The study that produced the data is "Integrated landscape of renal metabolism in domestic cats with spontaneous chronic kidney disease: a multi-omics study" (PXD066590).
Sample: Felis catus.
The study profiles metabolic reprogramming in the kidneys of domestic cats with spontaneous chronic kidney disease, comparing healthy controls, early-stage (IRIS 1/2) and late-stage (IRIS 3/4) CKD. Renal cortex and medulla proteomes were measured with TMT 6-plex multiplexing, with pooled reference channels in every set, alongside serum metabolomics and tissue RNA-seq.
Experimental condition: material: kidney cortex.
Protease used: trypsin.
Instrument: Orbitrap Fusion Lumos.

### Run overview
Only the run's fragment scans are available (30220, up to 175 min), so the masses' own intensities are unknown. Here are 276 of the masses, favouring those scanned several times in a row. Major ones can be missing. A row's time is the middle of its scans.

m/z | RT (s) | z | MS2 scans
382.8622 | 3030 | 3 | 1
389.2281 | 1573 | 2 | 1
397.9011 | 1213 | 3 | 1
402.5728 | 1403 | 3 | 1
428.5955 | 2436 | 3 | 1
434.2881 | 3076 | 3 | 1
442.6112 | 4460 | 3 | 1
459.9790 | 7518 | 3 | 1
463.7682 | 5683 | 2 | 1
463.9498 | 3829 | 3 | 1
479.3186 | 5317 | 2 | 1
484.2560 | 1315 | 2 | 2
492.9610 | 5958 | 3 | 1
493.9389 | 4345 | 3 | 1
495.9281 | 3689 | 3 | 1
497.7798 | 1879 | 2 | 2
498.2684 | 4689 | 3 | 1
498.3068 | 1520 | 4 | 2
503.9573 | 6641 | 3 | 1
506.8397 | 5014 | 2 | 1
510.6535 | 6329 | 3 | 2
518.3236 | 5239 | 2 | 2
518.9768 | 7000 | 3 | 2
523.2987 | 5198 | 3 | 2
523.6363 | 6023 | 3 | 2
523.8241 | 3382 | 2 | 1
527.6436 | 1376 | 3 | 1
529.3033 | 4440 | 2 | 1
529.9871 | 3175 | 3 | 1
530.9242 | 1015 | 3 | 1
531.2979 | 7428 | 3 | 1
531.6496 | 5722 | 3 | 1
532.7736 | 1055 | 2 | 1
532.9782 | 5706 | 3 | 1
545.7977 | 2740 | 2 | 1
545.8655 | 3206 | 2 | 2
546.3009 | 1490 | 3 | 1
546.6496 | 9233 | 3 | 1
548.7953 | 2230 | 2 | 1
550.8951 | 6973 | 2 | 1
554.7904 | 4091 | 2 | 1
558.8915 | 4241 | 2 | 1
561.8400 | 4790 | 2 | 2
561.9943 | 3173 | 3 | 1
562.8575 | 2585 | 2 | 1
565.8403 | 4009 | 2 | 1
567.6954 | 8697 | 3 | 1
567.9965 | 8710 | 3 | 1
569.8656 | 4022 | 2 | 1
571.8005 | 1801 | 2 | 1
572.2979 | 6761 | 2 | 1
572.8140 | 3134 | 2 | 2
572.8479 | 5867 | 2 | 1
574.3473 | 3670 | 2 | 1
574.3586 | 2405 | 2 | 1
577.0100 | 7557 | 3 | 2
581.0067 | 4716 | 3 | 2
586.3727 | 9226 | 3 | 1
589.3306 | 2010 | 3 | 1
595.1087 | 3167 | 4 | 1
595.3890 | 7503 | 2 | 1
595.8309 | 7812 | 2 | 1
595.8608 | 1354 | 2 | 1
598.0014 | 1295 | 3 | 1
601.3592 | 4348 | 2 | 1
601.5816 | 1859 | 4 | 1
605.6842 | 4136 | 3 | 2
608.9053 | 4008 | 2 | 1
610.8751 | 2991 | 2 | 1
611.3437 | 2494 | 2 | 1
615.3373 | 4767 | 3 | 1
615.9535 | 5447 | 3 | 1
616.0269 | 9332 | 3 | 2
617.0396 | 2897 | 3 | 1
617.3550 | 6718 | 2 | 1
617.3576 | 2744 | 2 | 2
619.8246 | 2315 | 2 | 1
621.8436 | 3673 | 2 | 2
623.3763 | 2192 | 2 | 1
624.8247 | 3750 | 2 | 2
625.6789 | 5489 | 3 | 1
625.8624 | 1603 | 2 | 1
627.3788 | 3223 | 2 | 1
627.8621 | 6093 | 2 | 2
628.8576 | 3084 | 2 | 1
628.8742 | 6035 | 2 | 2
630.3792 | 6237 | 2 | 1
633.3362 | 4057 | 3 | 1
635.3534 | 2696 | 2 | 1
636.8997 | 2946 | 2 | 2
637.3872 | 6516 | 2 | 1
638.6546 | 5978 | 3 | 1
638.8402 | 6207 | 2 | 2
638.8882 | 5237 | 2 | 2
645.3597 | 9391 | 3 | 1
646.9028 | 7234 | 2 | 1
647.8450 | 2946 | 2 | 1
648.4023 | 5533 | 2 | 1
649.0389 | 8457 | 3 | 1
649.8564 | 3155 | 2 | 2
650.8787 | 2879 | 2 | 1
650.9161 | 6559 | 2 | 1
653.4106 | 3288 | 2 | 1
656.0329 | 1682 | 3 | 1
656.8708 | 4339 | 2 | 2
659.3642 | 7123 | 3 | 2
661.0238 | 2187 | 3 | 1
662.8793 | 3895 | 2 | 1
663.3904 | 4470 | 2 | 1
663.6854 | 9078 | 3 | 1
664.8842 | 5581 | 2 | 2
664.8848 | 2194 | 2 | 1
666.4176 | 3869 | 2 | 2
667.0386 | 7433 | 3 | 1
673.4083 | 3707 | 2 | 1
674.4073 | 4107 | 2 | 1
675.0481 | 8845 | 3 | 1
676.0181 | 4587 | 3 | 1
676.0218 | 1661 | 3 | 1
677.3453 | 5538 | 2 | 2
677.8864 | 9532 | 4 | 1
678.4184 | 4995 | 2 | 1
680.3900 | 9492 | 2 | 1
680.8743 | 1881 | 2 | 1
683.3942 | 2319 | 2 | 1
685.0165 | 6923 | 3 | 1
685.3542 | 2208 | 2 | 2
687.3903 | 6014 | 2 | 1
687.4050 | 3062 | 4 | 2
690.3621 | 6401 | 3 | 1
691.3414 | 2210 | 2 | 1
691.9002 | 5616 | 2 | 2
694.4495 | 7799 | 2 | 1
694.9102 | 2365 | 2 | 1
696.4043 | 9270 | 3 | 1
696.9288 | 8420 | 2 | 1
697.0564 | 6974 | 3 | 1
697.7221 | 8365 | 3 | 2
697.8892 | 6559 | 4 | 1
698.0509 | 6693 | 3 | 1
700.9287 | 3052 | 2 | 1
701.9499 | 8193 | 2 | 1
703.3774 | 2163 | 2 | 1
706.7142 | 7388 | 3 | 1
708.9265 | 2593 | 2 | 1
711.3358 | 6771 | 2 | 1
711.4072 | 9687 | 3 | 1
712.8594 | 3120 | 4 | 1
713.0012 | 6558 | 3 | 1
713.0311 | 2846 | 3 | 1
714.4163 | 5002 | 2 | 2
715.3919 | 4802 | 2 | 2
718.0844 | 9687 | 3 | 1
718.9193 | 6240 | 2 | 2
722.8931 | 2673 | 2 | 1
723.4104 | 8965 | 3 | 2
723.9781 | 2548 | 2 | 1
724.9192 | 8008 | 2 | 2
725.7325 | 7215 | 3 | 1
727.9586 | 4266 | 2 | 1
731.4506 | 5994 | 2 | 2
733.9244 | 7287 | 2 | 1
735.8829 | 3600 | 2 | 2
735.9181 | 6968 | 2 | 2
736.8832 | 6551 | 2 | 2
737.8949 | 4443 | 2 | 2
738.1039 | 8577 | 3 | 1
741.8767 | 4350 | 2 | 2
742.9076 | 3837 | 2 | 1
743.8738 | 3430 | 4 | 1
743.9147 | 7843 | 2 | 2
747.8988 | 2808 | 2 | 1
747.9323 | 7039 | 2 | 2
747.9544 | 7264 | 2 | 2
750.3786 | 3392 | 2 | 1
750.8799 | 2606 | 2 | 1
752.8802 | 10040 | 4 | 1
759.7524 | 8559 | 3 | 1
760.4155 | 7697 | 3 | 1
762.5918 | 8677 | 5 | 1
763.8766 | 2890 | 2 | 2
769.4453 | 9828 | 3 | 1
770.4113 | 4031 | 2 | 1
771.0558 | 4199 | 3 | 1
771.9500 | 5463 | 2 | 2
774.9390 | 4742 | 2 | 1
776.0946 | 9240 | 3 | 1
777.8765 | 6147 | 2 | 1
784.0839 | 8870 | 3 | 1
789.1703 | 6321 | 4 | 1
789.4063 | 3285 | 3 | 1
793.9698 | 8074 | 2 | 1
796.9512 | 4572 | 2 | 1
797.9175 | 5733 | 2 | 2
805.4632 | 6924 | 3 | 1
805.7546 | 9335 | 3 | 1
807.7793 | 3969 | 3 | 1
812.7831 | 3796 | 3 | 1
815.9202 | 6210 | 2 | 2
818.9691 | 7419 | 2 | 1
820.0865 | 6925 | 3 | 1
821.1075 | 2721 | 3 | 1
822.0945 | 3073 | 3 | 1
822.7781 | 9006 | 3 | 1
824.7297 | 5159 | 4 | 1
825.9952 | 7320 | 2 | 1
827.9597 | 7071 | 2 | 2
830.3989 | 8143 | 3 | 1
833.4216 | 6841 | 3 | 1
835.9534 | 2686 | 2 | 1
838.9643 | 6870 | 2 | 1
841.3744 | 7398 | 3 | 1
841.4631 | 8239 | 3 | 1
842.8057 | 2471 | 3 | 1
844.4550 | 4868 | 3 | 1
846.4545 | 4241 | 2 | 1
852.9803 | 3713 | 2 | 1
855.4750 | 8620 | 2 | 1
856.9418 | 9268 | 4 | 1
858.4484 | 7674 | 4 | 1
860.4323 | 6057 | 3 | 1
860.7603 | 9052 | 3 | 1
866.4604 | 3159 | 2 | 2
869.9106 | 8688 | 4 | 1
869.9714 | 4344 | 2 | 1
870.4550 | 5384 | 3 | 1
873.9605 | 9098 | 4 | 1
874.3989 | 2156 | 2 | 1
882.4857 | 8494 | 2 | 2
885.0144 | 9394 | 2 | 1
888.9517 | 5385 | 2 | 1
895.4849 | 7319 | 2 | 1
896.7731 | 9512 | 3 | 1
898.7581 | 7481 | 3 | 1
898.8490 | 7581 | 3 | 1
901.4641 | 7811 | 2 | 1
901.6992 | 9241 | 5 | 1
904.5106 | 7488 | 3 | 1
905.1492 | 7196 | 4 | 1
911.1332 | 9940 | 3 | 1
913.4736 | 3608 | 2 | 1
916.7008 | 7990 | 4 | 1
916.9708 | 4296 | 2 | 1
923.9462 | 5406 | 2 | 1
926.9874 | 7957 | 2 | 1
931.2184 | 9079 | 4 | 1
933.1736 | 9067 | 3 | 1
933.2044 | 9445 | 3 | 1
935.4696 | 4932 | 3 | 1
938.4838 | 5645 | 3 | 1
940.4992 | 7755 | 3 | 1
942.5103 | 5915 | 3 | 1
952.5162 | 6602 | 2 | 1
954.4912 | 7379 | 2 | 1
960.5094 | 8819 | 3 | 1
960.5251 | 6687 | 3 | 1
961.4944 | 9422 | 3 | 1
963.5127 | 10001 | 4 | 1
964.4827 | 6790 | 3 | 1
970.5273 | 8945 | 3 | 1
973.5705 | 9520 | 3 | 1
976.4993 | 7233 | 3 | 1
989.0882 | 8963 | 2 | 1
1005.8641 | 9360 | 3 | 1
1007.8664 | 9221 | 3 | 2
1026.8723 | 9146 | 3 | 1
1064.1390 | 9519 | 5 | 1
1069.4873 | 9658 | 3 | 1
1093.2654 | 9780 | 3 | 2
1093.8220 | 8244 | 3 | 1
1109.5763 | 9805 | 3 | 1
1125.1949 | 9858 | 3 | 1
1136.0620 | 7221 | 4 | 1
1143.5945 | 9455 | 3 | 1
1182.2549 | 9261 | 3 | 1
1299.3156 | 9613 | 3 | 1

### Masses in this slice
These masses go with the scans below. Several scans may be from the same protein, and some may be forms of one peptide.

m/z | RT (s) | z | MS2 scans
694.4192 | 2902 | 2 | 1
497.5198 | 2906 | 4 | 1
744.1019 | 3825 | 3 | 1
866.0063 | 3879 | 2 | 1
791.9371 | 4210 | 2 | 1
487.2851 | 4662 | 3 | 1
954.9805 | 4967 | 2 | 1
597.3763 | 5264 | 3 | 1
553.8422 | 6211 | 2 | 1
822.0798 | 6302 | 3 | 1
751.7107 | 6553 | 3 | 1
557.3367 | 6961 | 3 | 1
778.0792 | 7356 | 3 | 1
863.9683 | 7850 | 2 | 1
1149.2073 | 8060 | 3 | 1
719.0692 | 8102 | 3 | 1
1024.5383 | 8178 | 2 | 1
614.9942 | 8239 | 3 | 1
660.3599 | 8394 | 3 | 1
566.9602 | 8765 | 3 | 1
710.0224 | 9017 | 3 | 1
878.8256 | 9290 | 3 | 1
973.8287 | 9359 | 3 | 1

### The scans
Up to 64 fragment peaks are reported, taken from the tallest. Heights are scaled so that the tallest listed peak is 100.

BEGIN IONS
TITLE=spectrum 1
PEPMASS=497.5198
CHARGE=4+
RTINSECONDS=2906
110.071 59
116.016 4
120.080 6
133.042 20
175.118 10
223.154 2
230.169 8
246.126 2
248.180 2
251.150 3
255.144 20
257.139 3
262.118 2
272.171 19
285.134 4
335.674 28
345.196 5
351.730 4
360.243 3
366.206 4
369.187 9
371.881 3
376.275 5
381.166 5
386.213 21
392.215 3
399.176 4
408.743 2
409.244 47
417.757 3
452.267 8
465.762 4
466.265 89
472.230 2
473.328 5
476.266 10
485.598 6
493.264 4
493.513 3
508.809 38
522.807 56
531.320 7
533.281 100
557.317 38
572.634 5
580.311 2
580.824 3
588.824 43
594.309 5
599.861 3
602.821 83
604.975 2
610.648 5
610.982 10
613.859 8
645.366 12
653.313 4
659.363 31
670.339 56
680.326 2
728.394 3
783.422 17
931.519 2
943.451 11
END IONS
What each peak is: 110.071 (immonium H); 120.080 (immonium F); 133.042 (immonium C(cam)); 175.118 (y1); 223.154 (LH-CO internal); 230.169 (tag ion); 251.150 (LH internal); 255.144 (y2-NH3); 257.139 (HF-CO internal); 262.118 (FN internal); 272.171 (y2); 285.134 (HF internal); 335.674 (y5^2+); 345.196 (b1); 351.730 (b2^2+); 369.187 (y3-NH3); 386.213 (y3); 392.215 (y6^2+); 399.176 (HFN internal); 409.244 (b3^2+); 466.265 (b4^2+); 472.230 (y7^2+); 485.598 (b8^3+); 493.264 (prec-NH3^4+); 493.513 (prec-NH3^4+ iso1); 522.807 (b5^2+); 533.281 (y4); 572.634 (b10^3+); 594.309 (b6-NH3^2+); 602.821 (b6^2+); 653.313 (y5-NH3); 659.363 (b7^2+); 670.339 (y5); 783.422 (y6); 931.519 (b4); 943.451 (y7)
Best match: [+229.1629]-DK[+229.1629]DNLC[+57.0215]LHFNPR (prob. 0.99)
Protein: Galectin (LGALS1, A0ABI8A288)

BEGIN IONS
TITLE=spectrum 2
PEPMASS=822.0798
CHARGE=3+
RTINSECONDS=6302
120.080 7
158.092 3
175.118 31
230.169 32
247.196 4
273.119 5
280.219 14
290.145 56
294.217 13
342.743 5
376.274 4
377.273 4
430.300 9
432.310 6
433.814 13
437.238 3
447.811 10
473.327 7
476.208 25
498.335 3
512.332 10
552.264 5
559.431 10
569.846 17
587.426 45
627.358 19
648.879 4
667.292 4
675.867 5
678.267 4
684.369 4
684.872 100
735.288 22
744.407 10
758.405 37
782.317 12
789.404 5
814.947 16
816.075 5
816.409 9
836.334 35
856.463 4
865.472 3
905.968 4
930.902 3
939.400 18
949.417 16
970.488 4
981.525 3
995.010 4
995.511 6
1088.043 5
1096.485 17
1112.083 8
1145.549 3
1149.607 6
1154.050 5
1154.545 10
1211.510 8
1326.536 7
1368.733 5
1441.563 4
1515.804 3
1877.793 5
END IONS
What each peak is: 120.080 (immonium F); 158.092 (y1-NH3); 175.118 (y1); 230.169 (tag ion); 273.119 (y2-NH3); 290.145 (y2); 294.217 (b1^2+); 342.743 (b2^2+); 437.238 (PPLE internal); 447.811 (b4^2+); 476.208 (y4); 512.332 (b5^2+); 552.264 (PPLED internal); 559.431 (a1); 569.846 (b6^2+); 587.426 (b1); 627.358 (b7^2+); 667.292 (PPLEDD internal); 675.867 (b8-H2O^2+); 678.267 (y6); 684.872 (b8^2+); 735.288 (y7); 758.405 (b9^2+); 814.947 (b10^2+); 816.075 (prec-H2O^3+); 816.409 (prec-H2O^3+ iso1); 836.334 (y8); 856.463 (b11-H2O^2+); 865.472 (b11^2+); 939.400 (y17^2+); 949.417 (y9); 995.010 (b14^2+); 995.511 (b14^2+ iso1); 1088.043 (b16^2+); 1096.485 (y10); 1145.549 (b17^2+); 1211.510 (y11); 1326.536 (y12); 1368.733 (b8); 1441.563 (y13); 1515.804 (b9); 1877.793 (y17)
Best match: [+229.1629]-K[+229.1629]PPLEDDDFLTGSDADDR (prob. 0.99)
Protein: Aspartate beta-hydroxylase (ASPH, A0ABI7WJA8)

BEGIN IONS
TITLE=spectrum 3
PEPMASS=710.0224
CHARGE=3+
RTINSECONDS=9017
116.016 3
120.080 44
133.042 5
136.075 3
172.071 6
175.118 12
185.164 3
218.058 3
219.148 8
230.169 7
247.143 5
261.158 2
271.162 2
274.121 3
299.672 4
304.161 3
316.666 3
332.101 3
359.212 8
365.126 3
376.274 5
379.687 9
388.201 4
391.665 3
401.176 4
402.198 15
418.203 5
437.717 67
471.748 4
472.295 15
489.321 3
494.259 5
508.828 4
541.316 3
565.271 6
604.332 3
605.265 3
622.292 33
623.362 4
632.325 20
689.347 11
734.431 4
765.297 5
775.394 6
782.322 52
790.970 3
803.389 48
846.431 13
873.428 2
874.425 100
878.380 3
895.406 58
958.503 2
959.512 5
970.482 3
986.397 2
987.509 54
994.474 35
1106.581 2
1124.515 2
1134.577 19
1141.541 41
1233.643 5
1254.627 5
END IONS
What each peak is: 120.080 (immonium F); 133.042 (immonium C(cam)); 172.071 (GN internal); 175.118 (y1); 218.058 (C[+57.0215]G internal); 219.148 (FV-CO internal); 230.169 (tag ion); 247.143 (FV internal); 261.158 (LF internal); 274.121 (LC[+57.0215] internal); 304.161 (y2); 332.101 (C[+57.0215]GN internal); 359.212 (b1); 365.126 (C[+57.0215]GF internal); 391.665 (y6^2+); 401.176 (y3-NH3); 418.203 (y3); 472.295 (b2); 565.271 (y4); 604.332 (a3); 605.265 (y5-NH3); 622.292 (y5); 632.325 (b3); 689.347 (b4); 765.297 (y6-NH3); 775.394 (a5); 782.322 (y6); 803.389 (b5); 846.431 (a6); 874.425 (b6); 878.380 (y7-NH3); 895.406 (y7); 959.512 (a7); 970.482 (b7-NH3); 987.509 (b7); 994.474 (y8); 1106.581 (a8); 1124.515 (y9-NH3); 1134.577 (b8); 1141.541 (y9); 1233.643 (b9); 1254.627 (y10)
Best match: [+229.1629]-ELC[+57.0215]GNALFVLC[+57.0215]GFNER (prob. 0.75)

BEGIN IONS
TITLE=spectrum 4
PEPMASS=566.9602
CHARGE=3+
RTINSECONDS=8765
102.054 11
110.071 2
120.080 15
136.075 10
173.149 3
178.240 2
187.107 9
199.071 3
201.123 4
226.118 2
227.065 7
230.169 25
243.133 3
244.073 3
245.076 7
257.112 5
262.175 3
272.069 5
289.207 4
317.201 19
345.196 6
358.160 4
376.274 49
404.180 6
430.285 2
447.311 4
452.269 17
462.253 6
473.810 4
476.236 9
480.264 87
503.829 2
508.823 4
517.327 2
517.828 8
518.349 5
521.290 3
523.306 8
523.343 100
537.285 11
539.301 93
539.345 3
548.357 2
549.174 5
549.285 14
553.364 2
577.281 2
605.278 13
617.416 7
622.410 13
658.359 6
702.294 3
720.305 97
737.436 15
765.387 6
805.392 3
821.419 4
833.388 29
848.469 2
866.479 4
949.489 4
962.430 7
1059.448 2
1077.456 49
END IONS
What each peak is: 102.054 (immonium E); 120.080 (immonium F); 227.065 (ED-H2O internal); 230.169 (tag ion); 243.133 (LE internal); 245.076 (ED internal); 262.175 (y2^2+); 317.201 (a1); 345.196 (b1); 358.160 (EDL internal); 376.274 (y1); 476.236 (b2); 523.343 (y2); 577.281 (a3); 605.278 (b3); 622.410 (y3); 702.294 (b4-H2O); 720.305 (b4); 737.436 (y4); 805.392 (a5); 833.388 (b5); 848.469 (y5-H2O); 866.479 (y5); 962.430 (b6); 1059.448 (b7-H2O); 1077.456 (b7)
Best match: [+229.1629]-DMEDLEDVFK[+229.1629] (prob. 0.99)
Protein: Complement factor B (CFB, A0ABI7YSR0)

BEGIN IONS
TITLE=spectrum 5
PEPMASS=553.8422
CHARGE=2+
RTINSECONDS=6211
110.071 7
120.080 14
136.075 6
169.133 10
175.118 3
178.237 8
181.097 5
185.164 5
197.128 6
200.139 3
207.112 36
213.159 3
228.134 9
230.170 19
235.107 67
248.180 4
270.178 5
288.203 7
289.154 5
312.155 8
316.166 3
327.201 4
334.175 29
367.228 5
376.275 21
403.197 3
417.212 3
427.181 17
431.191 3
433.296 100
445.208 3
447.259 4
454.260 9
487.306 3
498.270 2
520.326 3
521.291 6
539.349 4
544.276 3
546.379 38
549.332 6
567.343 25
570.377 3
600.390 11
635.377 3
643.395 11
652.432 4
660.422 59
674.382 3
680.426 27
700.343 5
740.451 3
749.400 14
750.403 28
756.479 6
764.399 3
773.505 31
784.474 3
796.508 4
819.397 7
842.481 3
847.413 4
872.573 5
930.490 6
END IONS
What each peak is: 120.080 (immonium F); 185.164 (VL-CO internal); 200.139 (LN-CO internal); 207.112 (a2); 213.159 (VL internal); 228.134 (LN internal); 230.170 (tag ion); 235.107 (b2); 316.166 (b3-H2O); 327.201 (VLN internal); 334.175 (b3); 376.275 (y1); 433.296 (y2); 447.259 (b4); 544.276 (b5-NH3); 546.379 (y3); 643.395 (y4-NH3); 660.422 (y4); 674.382 (b6); 756.479 (y5-NH3); 773.505 (y5); 872.573 (y6)
Best match: SFVLNLGK[+229.1629] (prob. 0.99)
Protein: Galectin (LGALS1, A0ABI8A288)

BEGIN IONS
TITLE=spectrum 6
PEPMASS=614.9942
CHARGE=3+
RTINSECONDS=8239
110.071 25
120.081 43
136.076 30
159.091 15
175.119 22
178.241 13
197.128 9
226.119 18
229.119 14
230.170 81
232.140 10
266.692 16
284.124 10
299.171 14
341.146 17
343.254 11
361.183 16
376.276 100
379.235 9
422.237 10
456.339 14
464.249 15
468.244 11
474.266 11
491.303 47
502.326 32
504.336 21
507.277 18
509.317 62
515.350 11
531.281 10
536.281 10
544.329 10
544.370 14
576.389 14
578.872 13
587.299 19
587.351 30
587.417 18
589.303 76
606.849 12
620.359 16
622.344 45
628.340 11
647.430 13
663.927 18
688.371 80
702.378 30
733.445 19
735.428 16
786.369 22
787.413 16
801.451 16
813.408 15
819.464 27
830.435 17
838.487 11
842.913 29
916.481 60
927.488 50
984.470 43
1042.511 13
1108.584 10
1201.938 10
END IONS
What each peak is: 175.119 (y1); 230.170 (tag ion); 232.140 (y2); 341.146 (DPQ internal); 361.183 (y3); 464.249 (y8^2+); 474.266 (y4); 587.351 (y5); 589.303 (b3); 688.371 (b4); 702.378 (y6); 801.451 (b5); 813.408 (y7-NH3); 830.435 (y7); 916.481 (b6); 927.488 (y8); 1042.511 (y9)
Best match: [+229.1629]-ETEVIDPQDLLEGR (prob. 0.99)
Protein: Syndecan/Neurexin domain-containing protein (SDC4, A0ABI8A6R7)

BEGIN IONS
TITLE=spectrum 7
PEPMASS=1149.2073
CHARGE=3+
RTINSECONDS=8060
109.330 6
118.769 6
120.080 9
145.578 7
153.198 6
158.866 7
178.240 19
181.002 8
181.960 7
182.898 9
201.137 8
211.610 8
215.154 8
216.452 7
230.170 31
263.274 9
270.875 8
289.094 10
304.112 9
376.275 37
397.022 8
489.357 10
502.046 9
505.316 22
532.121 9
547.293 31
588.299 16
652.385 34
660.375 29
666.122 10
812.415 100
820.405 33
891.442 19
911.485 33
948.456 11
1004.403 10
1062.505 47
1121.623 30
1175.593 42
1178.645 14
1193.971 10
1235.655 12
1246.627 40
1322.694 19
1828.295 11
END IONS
What each peak is: 120.080 (immonium F); 230.170 (tag ion); 289.094 (C[+57.0215]Q internal); 304.112 (TDS internal); 376.275 (y1); 505.316 (y2); 547.293 (b3); 652.385 (y3); 660.375 (b4); 812.415 (y4); 820.405 (b5); 891.442 (b6); 911.485 (y5); 948.456 (b7); 1062.505 (b8); 1121.623 (y7); 1175.593 (b9); 1178.645 (y8); 1235.655 (y9); 1246.627 (b10); 1322.694 (y10)
Best match: [+229.1629]-STELC[+57.0215]AGNLAGGTDSC[+57.0215]QGDSGGPLVC[+57.0215]FEK[+229.1629] (prob. 0.99)
Protein: Plasminogen (PLG, A0ABI7ZLQ3)

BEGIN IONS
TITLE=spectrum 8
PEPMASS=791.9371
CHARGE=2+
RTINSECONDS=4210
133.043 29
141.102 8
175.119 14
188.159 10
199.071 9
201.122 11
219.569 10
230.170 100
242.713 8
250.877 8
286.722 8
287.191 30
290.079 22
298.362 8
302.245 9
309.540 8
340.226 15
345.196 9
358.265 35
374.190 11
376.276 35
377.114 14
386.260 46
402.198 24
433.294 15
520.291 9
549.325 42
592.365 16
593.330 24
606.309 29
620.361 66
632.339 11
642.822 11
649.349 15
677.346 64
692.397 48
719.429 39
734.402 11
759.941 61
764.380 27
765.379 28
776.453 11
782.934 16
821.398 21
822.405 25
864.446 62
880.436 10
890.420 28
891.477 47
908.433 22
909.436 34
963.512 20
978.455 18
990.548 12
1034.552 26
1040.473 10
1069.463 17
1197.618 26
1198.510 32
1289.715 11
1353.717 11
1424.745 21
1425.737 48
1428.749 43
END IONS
What each peak is: 133.043 (immonium C(cam)); 230.170 (tag ion); 287.191 (b1); 358.265 (a2); 376.276 (y1); 386.260 (b2); 433.294 (y2); 549.325 (b3); 592.365 (a4); 593.330 (y3); 620.361 (b4); 692.397 (y4); 719.429 (b5); 776.453 (b6); 782.934 (prec-H2O^2+); 864.446 (y6); 891.477 (b7); 963.512 (y7); 990.548 (b8); 1034.552 (y8); 1197.618 (y9)
Best match: [+229.1629]-GVYAVGDVC[+57.0215]GK[+229.1629] (prob. 0.99)
Protein: Glutathione-disulfide reductase (A0ABI7YTM7)

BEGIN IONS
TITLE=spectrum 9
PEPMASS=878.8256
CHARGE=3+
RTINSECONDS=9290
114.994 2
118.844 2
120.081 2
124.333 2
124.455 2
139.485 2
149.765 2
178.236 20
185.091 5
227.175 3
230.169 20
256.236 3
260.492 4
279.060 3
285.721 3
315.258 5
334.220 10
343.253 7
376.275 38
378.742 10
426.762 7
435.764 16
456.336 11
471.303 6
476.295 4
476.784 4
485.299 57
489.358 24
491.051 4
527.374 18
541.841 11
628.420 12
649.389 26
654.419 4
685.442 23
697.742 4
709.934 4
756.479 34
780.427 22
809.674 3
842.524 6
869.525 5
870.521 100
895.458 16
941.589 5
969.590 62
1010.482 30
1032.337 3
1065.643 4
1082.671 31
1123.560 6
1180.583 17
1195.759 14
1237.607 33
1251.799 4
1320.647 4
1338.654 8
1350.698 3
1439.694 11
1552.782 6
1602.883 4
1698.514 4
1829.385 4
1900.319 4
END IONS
What each peak is: 227.175 (IL internal); 230.169 (tag ion); 315.258 (a1); 343.253 (b1); 376.275 (y1); 456.336 (b2); 489.358 (y2); 527.374 (b3); 628.420 (b4); 649.389 (y3); 685.442 (b5); 756.479 (b6); 780.427 (y4); 842.524 (a7); 870.521 (b7); 895.458 (y5); 941.589 (a8); 969.590 (b8); 1010.482 (y6); 1065.643 (b9-NH3); 1082.671 (b9); 1123.560 (y7); 1180.583 (y8); 1195.759 (b10); 1237.607 (y9); 1320.647 (y10-H2O); 1338.654 (y10); 1439.694 (y11); 1552.782 (y12)
Best match: [+229.1629]-ILATGANVILTTGGIDDMC[+57.0215]LK[+229.1629] (prob. 0.99)
Protein: T-complex protein 1 subunit alpha (TCP1, A0ABI7Z4U7)

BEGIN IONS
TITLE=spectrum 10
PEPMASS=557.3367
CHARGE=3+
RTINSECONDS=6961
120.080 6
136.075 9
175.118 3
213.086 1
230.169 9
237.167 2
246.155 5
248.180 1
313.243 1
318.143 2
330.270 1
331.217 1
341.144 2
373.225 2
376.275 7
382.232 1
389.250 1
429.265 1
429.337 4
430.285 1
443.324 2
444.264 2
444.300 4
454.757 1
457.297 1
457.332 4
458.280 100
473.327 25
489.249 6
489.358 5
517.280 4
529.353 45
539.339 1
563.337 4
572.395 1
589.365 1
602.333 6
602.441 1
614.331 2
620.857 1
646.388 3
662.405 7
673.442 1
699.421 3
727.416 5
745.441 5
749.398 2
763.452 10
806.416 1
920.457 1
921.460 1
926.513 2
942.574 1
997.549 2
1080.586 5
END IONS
What each peak is: 136.075 (immonium Y); 230.169 (tag ion); 237.167 (y2^2+); 376.275 (y1); 473.327 (y2); 563.337 (b3); 572.395 (y3); 662.405 (b4); 673.442 (y4); 745.441 (b5-H2O); 763.452 (b5); 926.513 (b6); 997.549 (b7); 1080.586 (b8-H2O)
Best match: [+229.1629]-YGLVTYATVPK[+229.1629] (prob. 0.99)
Protein: Complement factor B (CFB, A0ABI7YSR0)

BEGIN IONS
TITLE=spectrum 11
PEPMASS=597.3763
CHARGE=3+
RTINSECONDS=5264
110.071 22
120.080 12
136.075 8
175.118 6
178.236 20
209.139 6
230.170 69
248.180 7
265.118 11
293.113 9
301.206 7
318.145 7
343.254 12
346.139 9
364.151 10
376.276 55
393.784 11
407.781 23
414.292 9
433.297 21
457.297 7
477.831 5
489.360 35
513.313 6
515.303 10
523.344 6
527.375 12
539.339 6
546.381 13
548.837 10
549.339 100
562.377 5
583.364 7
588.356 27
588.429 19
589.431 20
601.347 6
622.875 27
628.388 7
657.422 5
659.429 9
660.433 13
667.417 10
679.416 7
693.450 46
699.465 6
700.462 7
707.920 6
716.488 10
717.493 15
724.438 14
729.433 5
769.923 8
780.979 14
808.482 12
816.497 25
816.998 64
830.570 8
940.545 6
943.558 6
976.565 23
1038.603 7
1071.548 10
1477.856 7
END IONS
What each peak is: 120.080 (immonium F); 230.170 (tag ion); 343.254 (b1); 376.276 (y1); 407.781 (b3^2+); 433.297 (y2); 457.297 (b2); 546.381 (y3); 549.339 (b6^2+); 622.875 (b7^2+); 667.417 (y8^2+); 679.416 (b8^2+); 693.450 (y4); 707.920 (b9^2+); 724.438 (y9^2+); 808.482 (y5); 976.565 (y7)
Best match: [+229.1629]-LNK[+229.1629]PADFIGK[+229.1629] (prob. 0.99)
Protein: Dimethylglycine dehydrogenase (DMGDH, A0ABI7YBQ1)

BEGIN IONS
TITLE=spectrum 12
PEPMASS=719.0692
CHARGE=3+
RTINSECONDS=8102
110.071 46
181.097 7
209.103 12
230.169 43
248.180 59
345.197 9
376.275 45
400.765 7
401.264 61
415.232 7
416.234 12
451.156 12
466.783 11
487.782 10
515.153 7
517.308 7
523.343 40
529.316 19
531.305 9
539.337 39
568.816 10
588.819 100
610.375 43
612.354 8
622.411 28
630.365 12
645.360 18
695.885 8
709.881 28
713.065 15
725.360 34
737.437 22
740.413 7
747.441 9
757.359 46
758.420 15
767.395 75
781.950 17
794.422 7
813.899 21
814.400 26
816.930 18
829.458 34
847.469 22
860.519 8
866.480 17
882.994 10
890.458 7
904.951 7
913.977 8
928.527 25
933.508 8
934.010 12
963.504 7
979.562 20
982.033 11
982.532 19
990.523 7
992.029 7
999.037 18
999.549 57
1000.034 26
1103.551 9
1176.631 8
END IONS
Against scan 4, the neutral mass is about 456.33 Da heavier. The peaks in common include scan 4's y1, y2, y3, y4 and y5. Moved by the same mass: scan 4's b4 to 1176.631 (b6 here).
What each peak is: 230.169 (tag ion); 376.275 (y1); 401.264 (b3^2+); 466.783 (b4^2+); 523.343 (y2); 531.305 (b5^2+); 588.819 (b6^2+); 622.411 (y3); 645.360 (b7^2+); 709.881 (b8^2+); 713.065 (prec-H2O^3+); 737.437 (y4); 767.395 (b9^2+); 816.930 (b10^2+); 866.480 (y5); 890.458 (b11^2+); 913.977 (y11^2+); 979.562 (y6); 1176.631 (b6)
Best match: [+229.1629]-VK[+229.1629]DMEDLEDVFK[+229.1629] (prob. 0.99)
Protein: Complement factor B (CFB, A0ABI7YSR0)

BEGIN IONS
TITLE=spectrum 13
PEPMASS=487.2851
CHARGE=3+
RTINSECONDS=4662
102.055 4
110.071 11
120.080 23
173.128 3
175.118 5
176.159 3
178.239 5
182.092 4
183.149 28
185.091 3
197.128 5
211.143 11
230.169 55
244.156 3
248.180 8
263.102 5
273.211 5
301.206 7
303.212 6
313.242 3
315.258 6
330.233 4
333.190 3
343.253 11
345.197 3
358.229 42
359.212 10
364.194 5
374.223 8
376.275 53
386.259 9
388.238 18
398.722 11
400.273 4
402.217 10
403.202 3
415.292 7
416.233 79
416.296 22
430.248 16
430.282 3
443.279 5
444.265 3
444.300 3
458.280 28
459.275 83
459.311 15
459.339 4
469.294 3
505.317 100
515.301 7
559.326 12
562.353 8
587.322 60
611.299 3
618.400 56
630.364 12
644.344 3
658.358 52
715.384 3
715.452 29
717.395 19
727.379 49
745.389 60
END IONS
What each peak is: 102.055 (immonium E); 183.149 (PL-CO internal); 185.091 (SP internal); 211.143 (PL internal); 230.169 (tag ion); 244.156 (y2-H2O^2+); 315.258 (a1); 343.253 (b1); 358.229 (y4^2+); 376.275 (y1); 430.282 (a2); 458.280 (b2); 505.317 (y2); 559.326 (a3); 587.322 (b3); 618.400 (y3); 630.364 (a4); 658.358 (b4); 715.452 (y4); 717.395 (a5); 727.379 (b5-H2O); 745.389 (b5)
Best match: [+229.1629]-IDEASPLEK[+229.1629] (prob. 0.99)
Protein: alcohol dehydrogenase (ADH1C, A0ABI7ZWV5)

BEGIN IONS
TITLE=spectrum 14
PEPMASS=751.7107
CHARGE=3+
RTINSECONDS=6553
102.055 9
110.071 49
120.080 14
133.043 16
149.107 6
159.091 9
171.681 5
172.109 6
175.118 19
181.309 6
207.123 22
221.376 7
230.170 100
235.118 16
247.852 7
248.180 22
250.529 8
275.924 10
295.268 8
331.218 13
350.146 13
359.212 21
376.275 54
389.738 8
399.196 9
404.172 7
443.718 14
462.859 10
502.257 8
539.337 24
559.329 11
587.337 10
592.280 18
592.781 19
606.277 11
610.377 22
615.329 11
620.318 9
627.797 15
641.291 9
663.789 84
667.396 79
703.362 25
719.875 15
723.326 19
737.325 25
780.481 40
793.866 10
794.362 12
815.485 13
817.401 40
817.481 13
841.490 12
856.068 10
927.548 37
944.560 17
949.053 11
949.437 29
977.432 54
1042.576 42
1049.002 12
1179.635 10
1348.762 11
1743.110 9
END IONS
What each peak is: 102.055 (immonium E); 110.071 (immonium H); 120.080 (immonium F); 133.043 (immonium C(cam)); 159.091 (immonium W); 207.123 (PH-CO internal); 230.170 (tag ion); 235.118 (PH internal); 331.218 (a1); 350.146 (PHD internal); 359.212 (b1); 376.275 (y1); 539.337 (y2); 606.277 (b8^2+); 610.377 (y3); 663.789 (b9^2+); 667.396 (y4); 703.362 (b4); 737.325 (b10^2+); 780.481 (y5); 793.866 (b11^2+); 794.362 (b11^2+ iso1); 817.401 (b5); 927.548 (y6); 949.437 (a6); 977.432 (b6); 1042.576 (y7); 1179.635 (y8)
Best match: [+229.1629]-EWGTNC[+57.0215]PHDFLGAYK[+229.1629] (prob. 0.99)
Protein: DUF2452 domain-containing protein (C1orf50, A0ABI8AH80)

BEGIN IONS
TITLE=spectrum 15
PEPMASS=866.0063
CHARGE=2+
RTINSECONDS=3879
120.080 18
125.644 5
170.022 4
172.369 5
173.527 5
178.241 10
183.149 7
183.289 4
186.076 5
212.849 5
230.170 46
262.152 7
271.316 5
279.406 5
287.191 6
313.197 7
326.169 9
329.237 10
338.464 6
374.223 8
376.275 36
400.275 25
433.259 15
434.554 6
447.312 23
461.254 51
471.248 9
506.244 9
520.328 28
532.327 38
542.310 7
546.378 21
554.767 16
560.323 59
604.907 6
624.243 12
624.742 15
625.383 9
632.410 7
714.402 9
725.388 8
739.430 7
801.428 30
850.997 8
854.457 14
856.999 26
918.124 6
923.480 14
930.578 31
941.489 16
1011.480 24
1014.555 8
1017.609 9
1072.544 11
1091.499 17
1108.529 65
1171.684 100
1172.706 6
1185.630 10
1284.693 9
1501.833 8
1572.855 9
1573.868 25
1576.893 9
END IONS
What each peak is: 230.170 (tag ion); 287.191 (b1); 374.223 (b2); 376.275 (y1); 433.259 (a3); 447.312 (y2); 461.254 (b3); 532.327 (a4); 542.310 (b4-H2O); 546.378 (y3); 560.323 (b4); 714.402 (b6); 801.428 (b7); 856.999 (prec-H2O^2+); 930.578 (y7); 1017.609 (y8); 1072.544 (b10); 1171.684 (y10); 1185.630 (b11); 1284.693 (b12)
Best match: [+229.1629]-GSSVPGSPSSIVAK[+229.1629] (prob. 0.99)
Protein: HP domain-containing protein (DMTN, A0ABI7Z725)

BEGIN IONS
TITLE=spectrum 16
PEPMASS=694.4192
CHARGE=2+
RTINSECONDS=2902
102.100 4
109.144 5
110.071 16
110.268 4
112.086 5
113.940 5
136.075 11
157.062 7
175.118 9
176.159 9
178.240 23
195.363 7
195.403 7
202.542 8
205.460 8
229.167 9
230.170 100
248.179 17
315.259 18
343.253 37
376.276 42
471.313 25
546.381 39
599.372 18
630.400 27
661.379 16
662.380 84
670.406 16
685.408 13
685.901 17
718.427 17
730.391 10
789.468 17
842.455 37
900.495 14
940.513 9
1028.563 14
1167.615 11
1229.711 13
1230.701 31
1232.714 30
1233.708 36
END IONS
What each peak is: 230.170 (tag ion); 315.259 (a1); 343.253 (b1); 376.276 (y1); 471.313 (b2); 546.381 (y3); 599.372 (b3); 670.406 (b4); 685.408 (prec-H2O^2+); 685.901 (prec-NH3^2+); 718.427 (y5); 789.468 (y6); 842.455 (b6); 900.495 (y7-NH3); 1028.563 (y8-NH3)
Best match: [+229.1629]-LQQAGDGLK[+229.1629] (prob. 0.99)
Protein: Uncharacterized protein (A0ABI8A4Z5)

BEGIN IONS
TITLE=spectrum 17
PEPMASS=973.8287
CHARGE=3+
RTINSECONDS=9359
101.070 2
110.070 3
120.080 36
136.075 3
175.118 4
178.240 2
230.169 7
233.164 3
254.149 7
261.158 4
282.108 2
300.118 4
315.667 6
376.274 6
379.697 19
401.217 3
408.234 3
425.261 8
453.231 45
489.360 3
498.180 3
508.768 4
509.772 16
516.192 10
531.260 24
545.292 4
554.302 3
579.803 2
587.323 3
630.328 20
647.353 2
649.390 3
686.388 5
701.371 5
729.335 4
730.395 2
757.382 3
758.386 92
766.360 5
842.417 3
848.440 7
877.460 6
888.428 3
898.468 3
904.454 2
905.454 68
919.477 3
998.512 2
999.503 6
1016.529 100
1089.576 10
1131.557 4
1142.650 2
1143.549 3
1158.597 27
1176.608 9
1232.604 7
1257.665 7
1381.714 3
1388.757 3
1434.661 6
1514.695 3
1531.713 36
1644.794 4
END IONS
What each peak is: 101.070 (immonium Q); 110.070 (immonium H); 120.080 (immonium F); 175.118 (y1); 230.169 (tag ion); 233.164 (FL-CO internal); 261.158 (FL internal); 282.108 (PSD-H2O internal); 300.118 (PSD internal); 408.234 (y3-NH3); 425.261 (y3); 508.768 (y8^2+); 516.192 (PSDTD internal); 531.260 (b3); 554.302 (y4); 630.328 (b4); 701.371 (y5); 729.335 (PAFFEH internal); 730.395 (a5); 758.386 (b5); 766.360 (y13^2+); 848.440 (y6); 877.460 (a6); 888.428 (b6-NH3); 905.454 (b6); 919.477 (y7); 998.512 (y8-H2O); 999.503 (y8-NH3); 1016.529 (y8); 1089.576 (b8); 1131.557 (y9); 1158.597 (b9-H2O); 1176.608 (b9); 1232.604 (y10); 1257.665 (b10-H2O); 1388.757 (b11); 1434.661 (y12); 1514.695 (y13-NH3); 1531.713 (y13); 1644.794 (y14)
Best match: [+229.1629]-DADVQFLASVLPSDTDPAFFEHLR (prob. 0.99)
Protein: Nicotinate phosphoribosyltransferase (NAPRT, A0ABI7VUL0)
Likely also present: [+229.1629]-LEDVPDMNYFSVNSEGEIC[+57.0215]IK[+229.1629]/3 at m/z 973.15, with 376.274 (y1); 489.360 (y2); 587.323 (b3); 649.390 (y3); 686.388 (b4); 898.468 (b6); 1143.549 (b8)

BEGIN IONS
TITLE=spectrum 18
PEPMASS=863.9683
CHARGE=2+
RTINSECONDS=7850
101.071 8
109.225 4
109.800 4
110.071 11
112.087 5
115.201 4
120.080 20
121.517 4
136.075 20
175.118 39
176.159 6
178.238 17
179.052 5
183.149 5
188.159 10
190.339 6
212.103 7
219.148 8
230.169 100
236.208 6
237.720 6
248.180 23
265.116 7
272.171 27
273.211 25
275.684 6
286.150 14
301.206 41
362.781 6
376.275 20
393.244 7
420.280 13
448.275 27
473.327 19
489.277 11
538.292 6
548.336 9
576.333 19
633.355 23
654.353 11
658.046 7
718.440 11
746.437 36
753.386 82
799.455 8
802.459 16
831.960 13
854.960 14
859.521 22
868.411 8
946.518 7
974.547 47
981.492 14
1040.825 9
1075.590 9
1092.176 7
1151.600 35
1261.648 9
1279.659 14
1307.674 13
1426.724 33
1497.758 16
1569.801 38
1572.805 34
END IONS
What each peak is: 101.071 (immonium Q); 112.087 (immonium R-NH3); 120.080 (immonium F); 136.075 (immonium Y); 175.118 (y1); 230.169 (tag ion); 265.116 (TY internal); 273.211 (a1); 286.150 (y2-NH3); 301.206 (b1); 420.280 (a2); 448.275 (b2); 489.277 (y4); 548.336 (a3); 576.333 (b3); 633.355 (b4); 718.440 (a5); 746.437 (b5); 753.386 (y6); 854.960 (prec-H2O^2+); 859.521 (b6); 868.411 (y7); 974.547 (b7); 981.492 (y8); 1075.590 (b8); 1151.600 (y10); 1261.648 (y11-H2O); 1279.659 (y11); 1307.674 (b10-H2O); 1426.724 (y12)
Best match: [+229.1629]-AFQGLLDTYSVQR (prob. 0.99)
Protein: Nicotinate phosphoribosyltransferase (NAPRT, A0ABI7VUL0)

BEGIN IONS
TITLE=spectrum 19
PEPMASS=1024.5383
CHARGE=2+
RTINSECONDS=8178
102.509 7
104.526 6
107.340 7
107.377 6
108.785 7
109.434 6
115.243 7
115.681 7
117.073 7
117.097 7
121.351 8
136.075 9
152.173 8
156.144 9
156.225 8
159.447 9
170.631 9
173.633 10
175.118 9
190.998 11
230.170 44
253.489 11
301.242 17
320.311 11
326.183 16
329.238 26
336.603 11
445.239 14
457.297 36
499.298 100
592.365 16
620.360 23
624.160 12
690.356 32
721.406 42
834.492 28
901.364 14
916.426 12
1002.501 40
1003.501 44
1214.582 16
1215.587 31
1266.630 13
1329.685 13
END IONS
What each peak is: 136.075 (immonium Y); 175.118 (y1); 230.170 (tag ion); 301.242 (a1); 326.183 (y3-NH3); 329.238 (b1); 457.297 (b2); 499.298 (y5); 592.365 (a3); 620.360 (b3); 721.406 (b4); 834.492 (b5); 1002.501 (y10); 1003.501 (y10 iso1); 1214.582 (y12)
Best match: [+229.1629]-VQYTLPDGSMLDVGPAR (prob. 0.99)
Protein: a variant or close relative of Actin related protein 1A (ACTR1A, A0ABI7XAL7)

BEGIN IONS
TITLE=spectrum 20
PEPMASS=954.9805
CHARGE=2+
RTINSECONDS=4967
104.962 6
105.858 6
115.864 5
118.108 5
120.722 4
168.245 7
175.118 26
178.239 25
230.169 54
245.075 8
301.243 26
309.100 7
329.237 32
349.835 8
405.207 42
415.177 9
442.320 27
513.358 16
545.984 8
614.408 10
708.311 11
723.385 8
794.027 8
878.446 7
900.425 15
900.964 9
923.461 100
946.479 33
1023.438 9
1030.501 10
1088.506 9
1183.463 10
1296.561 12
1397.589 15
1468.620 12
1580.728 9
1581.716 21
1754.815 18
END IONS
What each peak is: 175.118 (y1); 230.169 (tag ion); 301.243 (a1); 329.237 (b1); 405.207 (y3); 442.320 (b2); 513.358 (b3); 614.408 (b4); 708.311 (y6); 1580.728 (y14)
Best match: [+229.1629]-VLATLC[+57.0215]GQESTDTER (prob. 0.99)
Protein: Mannan binding lectin serine peptidase 2 (MASP2, A0ABI8AL03)

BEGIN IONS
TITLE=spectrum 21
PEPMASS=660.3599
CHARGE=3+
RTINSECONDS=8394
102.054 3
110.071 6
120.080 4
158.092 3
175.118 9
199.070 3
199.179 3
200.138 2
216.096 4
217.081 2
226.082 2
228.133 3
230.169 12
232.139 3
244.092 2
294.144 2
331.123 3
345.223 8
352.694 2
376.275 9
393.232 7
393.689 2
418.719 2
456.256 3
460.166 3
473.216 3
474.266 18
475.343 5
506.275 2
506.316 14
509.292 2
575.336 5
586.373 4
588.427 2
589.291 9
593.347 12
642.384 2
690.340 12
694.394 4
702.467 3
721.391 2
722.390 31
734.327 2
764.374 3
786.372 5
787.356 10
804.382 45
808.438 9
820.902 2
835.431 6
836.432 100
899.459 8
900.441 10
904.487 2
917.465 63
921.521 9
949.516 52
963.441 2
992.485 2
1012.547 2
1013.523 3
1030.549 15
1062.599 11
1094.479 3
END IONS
What each peak is: 102.054 (immonium E); 158.092 (y1-NH3); 175.118 (y1); 199.070 (SE-H2O internal); 200.138 (NL-CO internal); 216.096 (NT internal); 217.081 (SE internal); 226.082 (EN-H2O internal); 228.133 (NL internal); 230.169 (tag ion); 232.139 (y2); 244.092 (EN internal); 331.123 (SEN internal); 345.223 (y3); 393.232 (b1); 393.689 (y7-H2O^2+); 456.256 (y4-H2O); 460.166 (NTDE internal); 474.266 (y4); 506.316 (b2); 575.336 (b3-H2O); 589.291 (y5); 593.347 (b3); 690.340 (y6); 694.394 (a4); 722.390 (b4); 786.372 (y7-H2O); 787.356 (y7-NH3); 804.382 (y7); 808.438 (a5); 836.432 (b5); 899.459 (y8-H2O); 900.441 (y8-NH3); 917.465 (y8); 921.521 (a6); 949.516 (b6); 1012.547 (y9-H2O); 1013.523 (y9-NH3); 1030.549 (y9); 1062.599 (b7)
Best match: [+229.1629]-YISENLIINTDELGR (prob. 0.99)
Protein: T-complex protein 1 subunit alpha (TCP1, A0ABI7Z4U7)

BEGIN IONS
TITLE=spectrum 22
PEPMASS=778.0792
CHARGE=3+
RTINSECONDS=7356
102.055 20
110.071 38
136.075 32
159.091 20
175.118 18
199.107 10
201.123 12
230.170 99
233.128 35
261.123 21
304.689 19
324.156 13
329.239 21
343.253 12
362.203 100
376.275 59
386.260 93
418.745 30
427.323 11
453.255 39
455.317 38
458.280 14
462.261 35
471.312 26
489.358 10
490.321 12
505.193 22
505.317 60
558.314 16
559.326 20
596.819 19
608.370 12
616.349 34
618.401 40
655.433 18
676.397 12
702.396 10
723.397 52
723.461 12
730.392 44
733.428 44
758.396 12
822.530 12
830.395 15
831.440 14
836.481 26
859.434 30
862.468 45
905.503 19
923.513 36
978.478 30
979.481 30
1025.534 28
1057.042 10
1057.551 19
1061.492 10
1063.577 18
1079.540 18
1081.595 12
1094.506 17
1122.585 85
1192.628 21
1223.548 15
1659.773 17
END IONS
What each peak is: 102.055 (immonium E); 110.071 (immonium H); 136.075 (immonium Y); 159.091 (immonium W); 199.107 (TP internal); 201.123 (LS internal); 230.170 (tag ion); 233.128 (PY-CO internal); 261.123 (PY internal); 304.689 (b3^2+); 343.253 (b1); 362.203 (b4^2+); 376.275 (y1); 418.745 (b5^2+); 453.255 (b6-H2O^2+); 462.261 (b6^2+); 471.312 (b2); 505.193 (PYED internal); 505.317 (y2); 596.819 (b8-H2O^2+); 608.370 (b3); 618.401 (y3); 723.397 (b4); 733.428 (y4); 836.481 (b5); 862.468 (y5); 905.503 (b6-H2O); 923.513 (b6); 1025.534 (y6); 1122.585 (y7); 1192.628 (b8-H2O)
Best match: [+229.1629]-LQHDLSWTPYEDIEK[+229.1629] (prob. 0.99)
Protein: DUF2452 domain-containing protein (C1orf50, A0ABI8AH80)

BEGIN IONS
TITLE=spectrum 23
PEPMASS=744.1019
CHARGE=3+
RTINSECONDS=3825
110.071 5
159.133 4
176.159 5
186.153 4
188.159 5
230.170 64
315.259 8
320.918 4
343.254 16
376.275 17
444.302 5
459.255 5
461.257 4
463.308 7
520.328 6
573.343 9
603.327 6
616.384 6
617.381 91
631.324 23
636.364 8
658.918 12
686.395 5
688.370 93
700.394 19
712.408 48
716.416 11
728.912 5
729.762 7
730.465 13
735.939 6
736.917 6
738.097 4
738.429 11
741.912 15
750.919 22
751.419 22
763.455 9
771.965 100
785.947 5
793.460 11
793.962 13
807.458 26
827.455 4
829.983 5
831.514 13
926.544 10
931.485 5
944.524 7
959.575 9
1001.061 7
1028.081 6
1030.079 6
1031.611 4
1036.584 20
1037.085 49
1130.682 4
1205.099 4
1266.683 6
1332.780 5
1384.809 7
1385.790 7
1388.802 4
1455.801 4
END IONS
What each peak is: 230.170 (tag ion); 315.259 (a1); 343.254 (b1); 376.275 (y1); 444.302 (b2); 463.308 (y2); 520.328 (y3); 573.343 (b3); 617.381 (y4); 636.364 (b7^2+); 658.918 (y8^2+); 688.370 (b4); 700.394 (b8^2+); 716.416 (EK[+229.1629]QT internal); 730.465 (y5); 738.097 (prec-H2O^3+); 738.429 (prec-NH3^3+); 741.912 (b9-H2O^2+); 750.919 (b9^2+); 751.419 (b9^2+ iso1); 763.455 (y10-NH3^2+); 771.965 (y10^2+); 807.458 (b10^2+); 831.514 (y6); 926.544 (PEK[+229.1629]QTL internal); 944.524 (y13^2+); 959.575 (y7)
Best match: [+229.1629]-LTEDPEK[+229.1629]QTLPGSK[+229.1629] (prob. 0.99)
Protein: Nicotinate phosphoribosyltransferase (NAPRT, A0ABI7VUL0)

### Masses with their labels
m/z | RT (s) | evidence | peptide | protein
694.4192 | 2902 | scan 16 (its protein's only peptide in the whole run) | [+229.1629]-LQQAGDGLK[+229.1629] | Uncharacterized protein (A0ABI8A4Z5) (rests on one peptide)
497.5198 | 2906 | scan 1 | [+229.1629]-DK[+229.1629]DNLC[+57.0215]LHFNPR | LGALS1
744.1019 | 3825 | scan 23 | [+229.1629]-LTEDPEK[+229.1629]QTLPGSK[+229.1629] | NAPRT
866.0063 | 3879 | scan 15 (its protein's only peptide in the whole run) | [+229.1629]-GSSVPGSPSSIVAK[+229.1629] | DMTN (rests on one peptide)
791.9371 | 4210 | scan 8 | [+229.1629]-GVYAVGDVC[+57.0215]GK[+229.1629] | Glutathione-disulfide reductase (A0ABI7YTM7)
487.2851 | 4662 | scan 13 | [+229.1629]-IDEASPLEK[+229.1629] | ADH1C
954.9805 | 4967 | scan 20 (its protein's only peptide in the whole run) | [+229.1629]-VLATLC[+57.0215]GQESTDTER | MASP2 (rests on one peptide)
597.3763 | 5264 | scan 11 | [+229.1629]-LNK[+229.1629]PADFIGK[+229.1629] | DMGDH
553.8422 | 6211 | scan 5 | SFVLNLGK[+229.1629] | LGALS1
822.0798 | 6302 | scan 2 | [+229.1629]-K[+229.1629]PPLEDDDFLTGSDADDR | ASPH
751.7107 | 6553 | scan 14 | [+229.1629]-EWGTNC[+57.0215]PHDFLGAYK[+229.1629] | C1orf50
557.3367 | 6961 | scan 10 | [+229.1629]-YGLVTYATVPK[+229.1629] | CFB
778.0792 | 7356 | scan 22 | [+229.1629]-LQHDLSWTPYEDIEK[+229.1629] | C1orf50
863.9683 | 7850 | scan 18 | [+229.1629]-AFQGLLDTYSVQR | NAPRT
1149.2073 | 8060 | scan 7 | [+229.1629]-STELC[+57.0215]AGNLAGGTDSC[+57.0215]QGDSGGPLVC[+57.0215]FEK[+229.1629] | PLG
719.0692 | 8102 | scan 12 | [+229.1629]-VK[+229.1629]DMEDLEDVFK[+229.1629] | CFB
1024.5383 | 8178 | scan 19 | [+229.1629]-VQYTLPDGSMLDVGPAR | a variant or close relative of ACTR1A
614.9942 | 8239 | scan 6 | [+229.1629]-ETEVIDPQDLLEGR | SDC4
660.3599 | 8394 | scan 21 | [+229.1629]-YISENLIINTDELGR | TCP1
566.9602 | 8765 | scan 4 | [+229.1629]-DMEDLEDVFK[+229.1629] | CFB
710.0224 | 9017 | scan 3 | [+229.1629]-ELC[+57.0215]GNALFVLC[+57.0215]GFNER (uncertain) | -
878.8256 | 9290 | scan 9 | [+229.1629]-ILATGANVILTTGGIDDMC[+57.0215]LK[+229.1629] | TCP1
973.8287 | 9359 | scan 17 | [+229.1629]-DADVQFLASVLPSDTDPAFFEHLR | NAPRT

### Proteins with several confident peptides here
- Scans 1 and 5: 2 peptides of Galectin (LGALS1, A0ABI8A288). These scans cover residues 53-72 of its 158 residues.
- Scans 4, 10 and 12: 3 peptides of Complement factor B (CFB, A0ABI7YSR0). These scans cover residues 309-319 and 455-466 of its 767 residues.
- Scans 9 and 21: 2 peptides of T-complex protein 1 subunit alpha (TCP1, A0ABI7Z4U7). These scans cover residues 131-145 and 292-312 of its 570 residues.
- Scans 14 and 22: 2 peptides of DUF2452 domain-containing protein (C1orf50, A0ABI8AH80). These scans cover residues 174-203 of its 234 residues.
- Scans 17, 18 and 23: 3 peptides of Nicotinate phosphoribosyltransferase (NAPRT, A0ABI7VUL0). These scans cover residues 74-97, 282-294 and 408-421 of its 538 residues.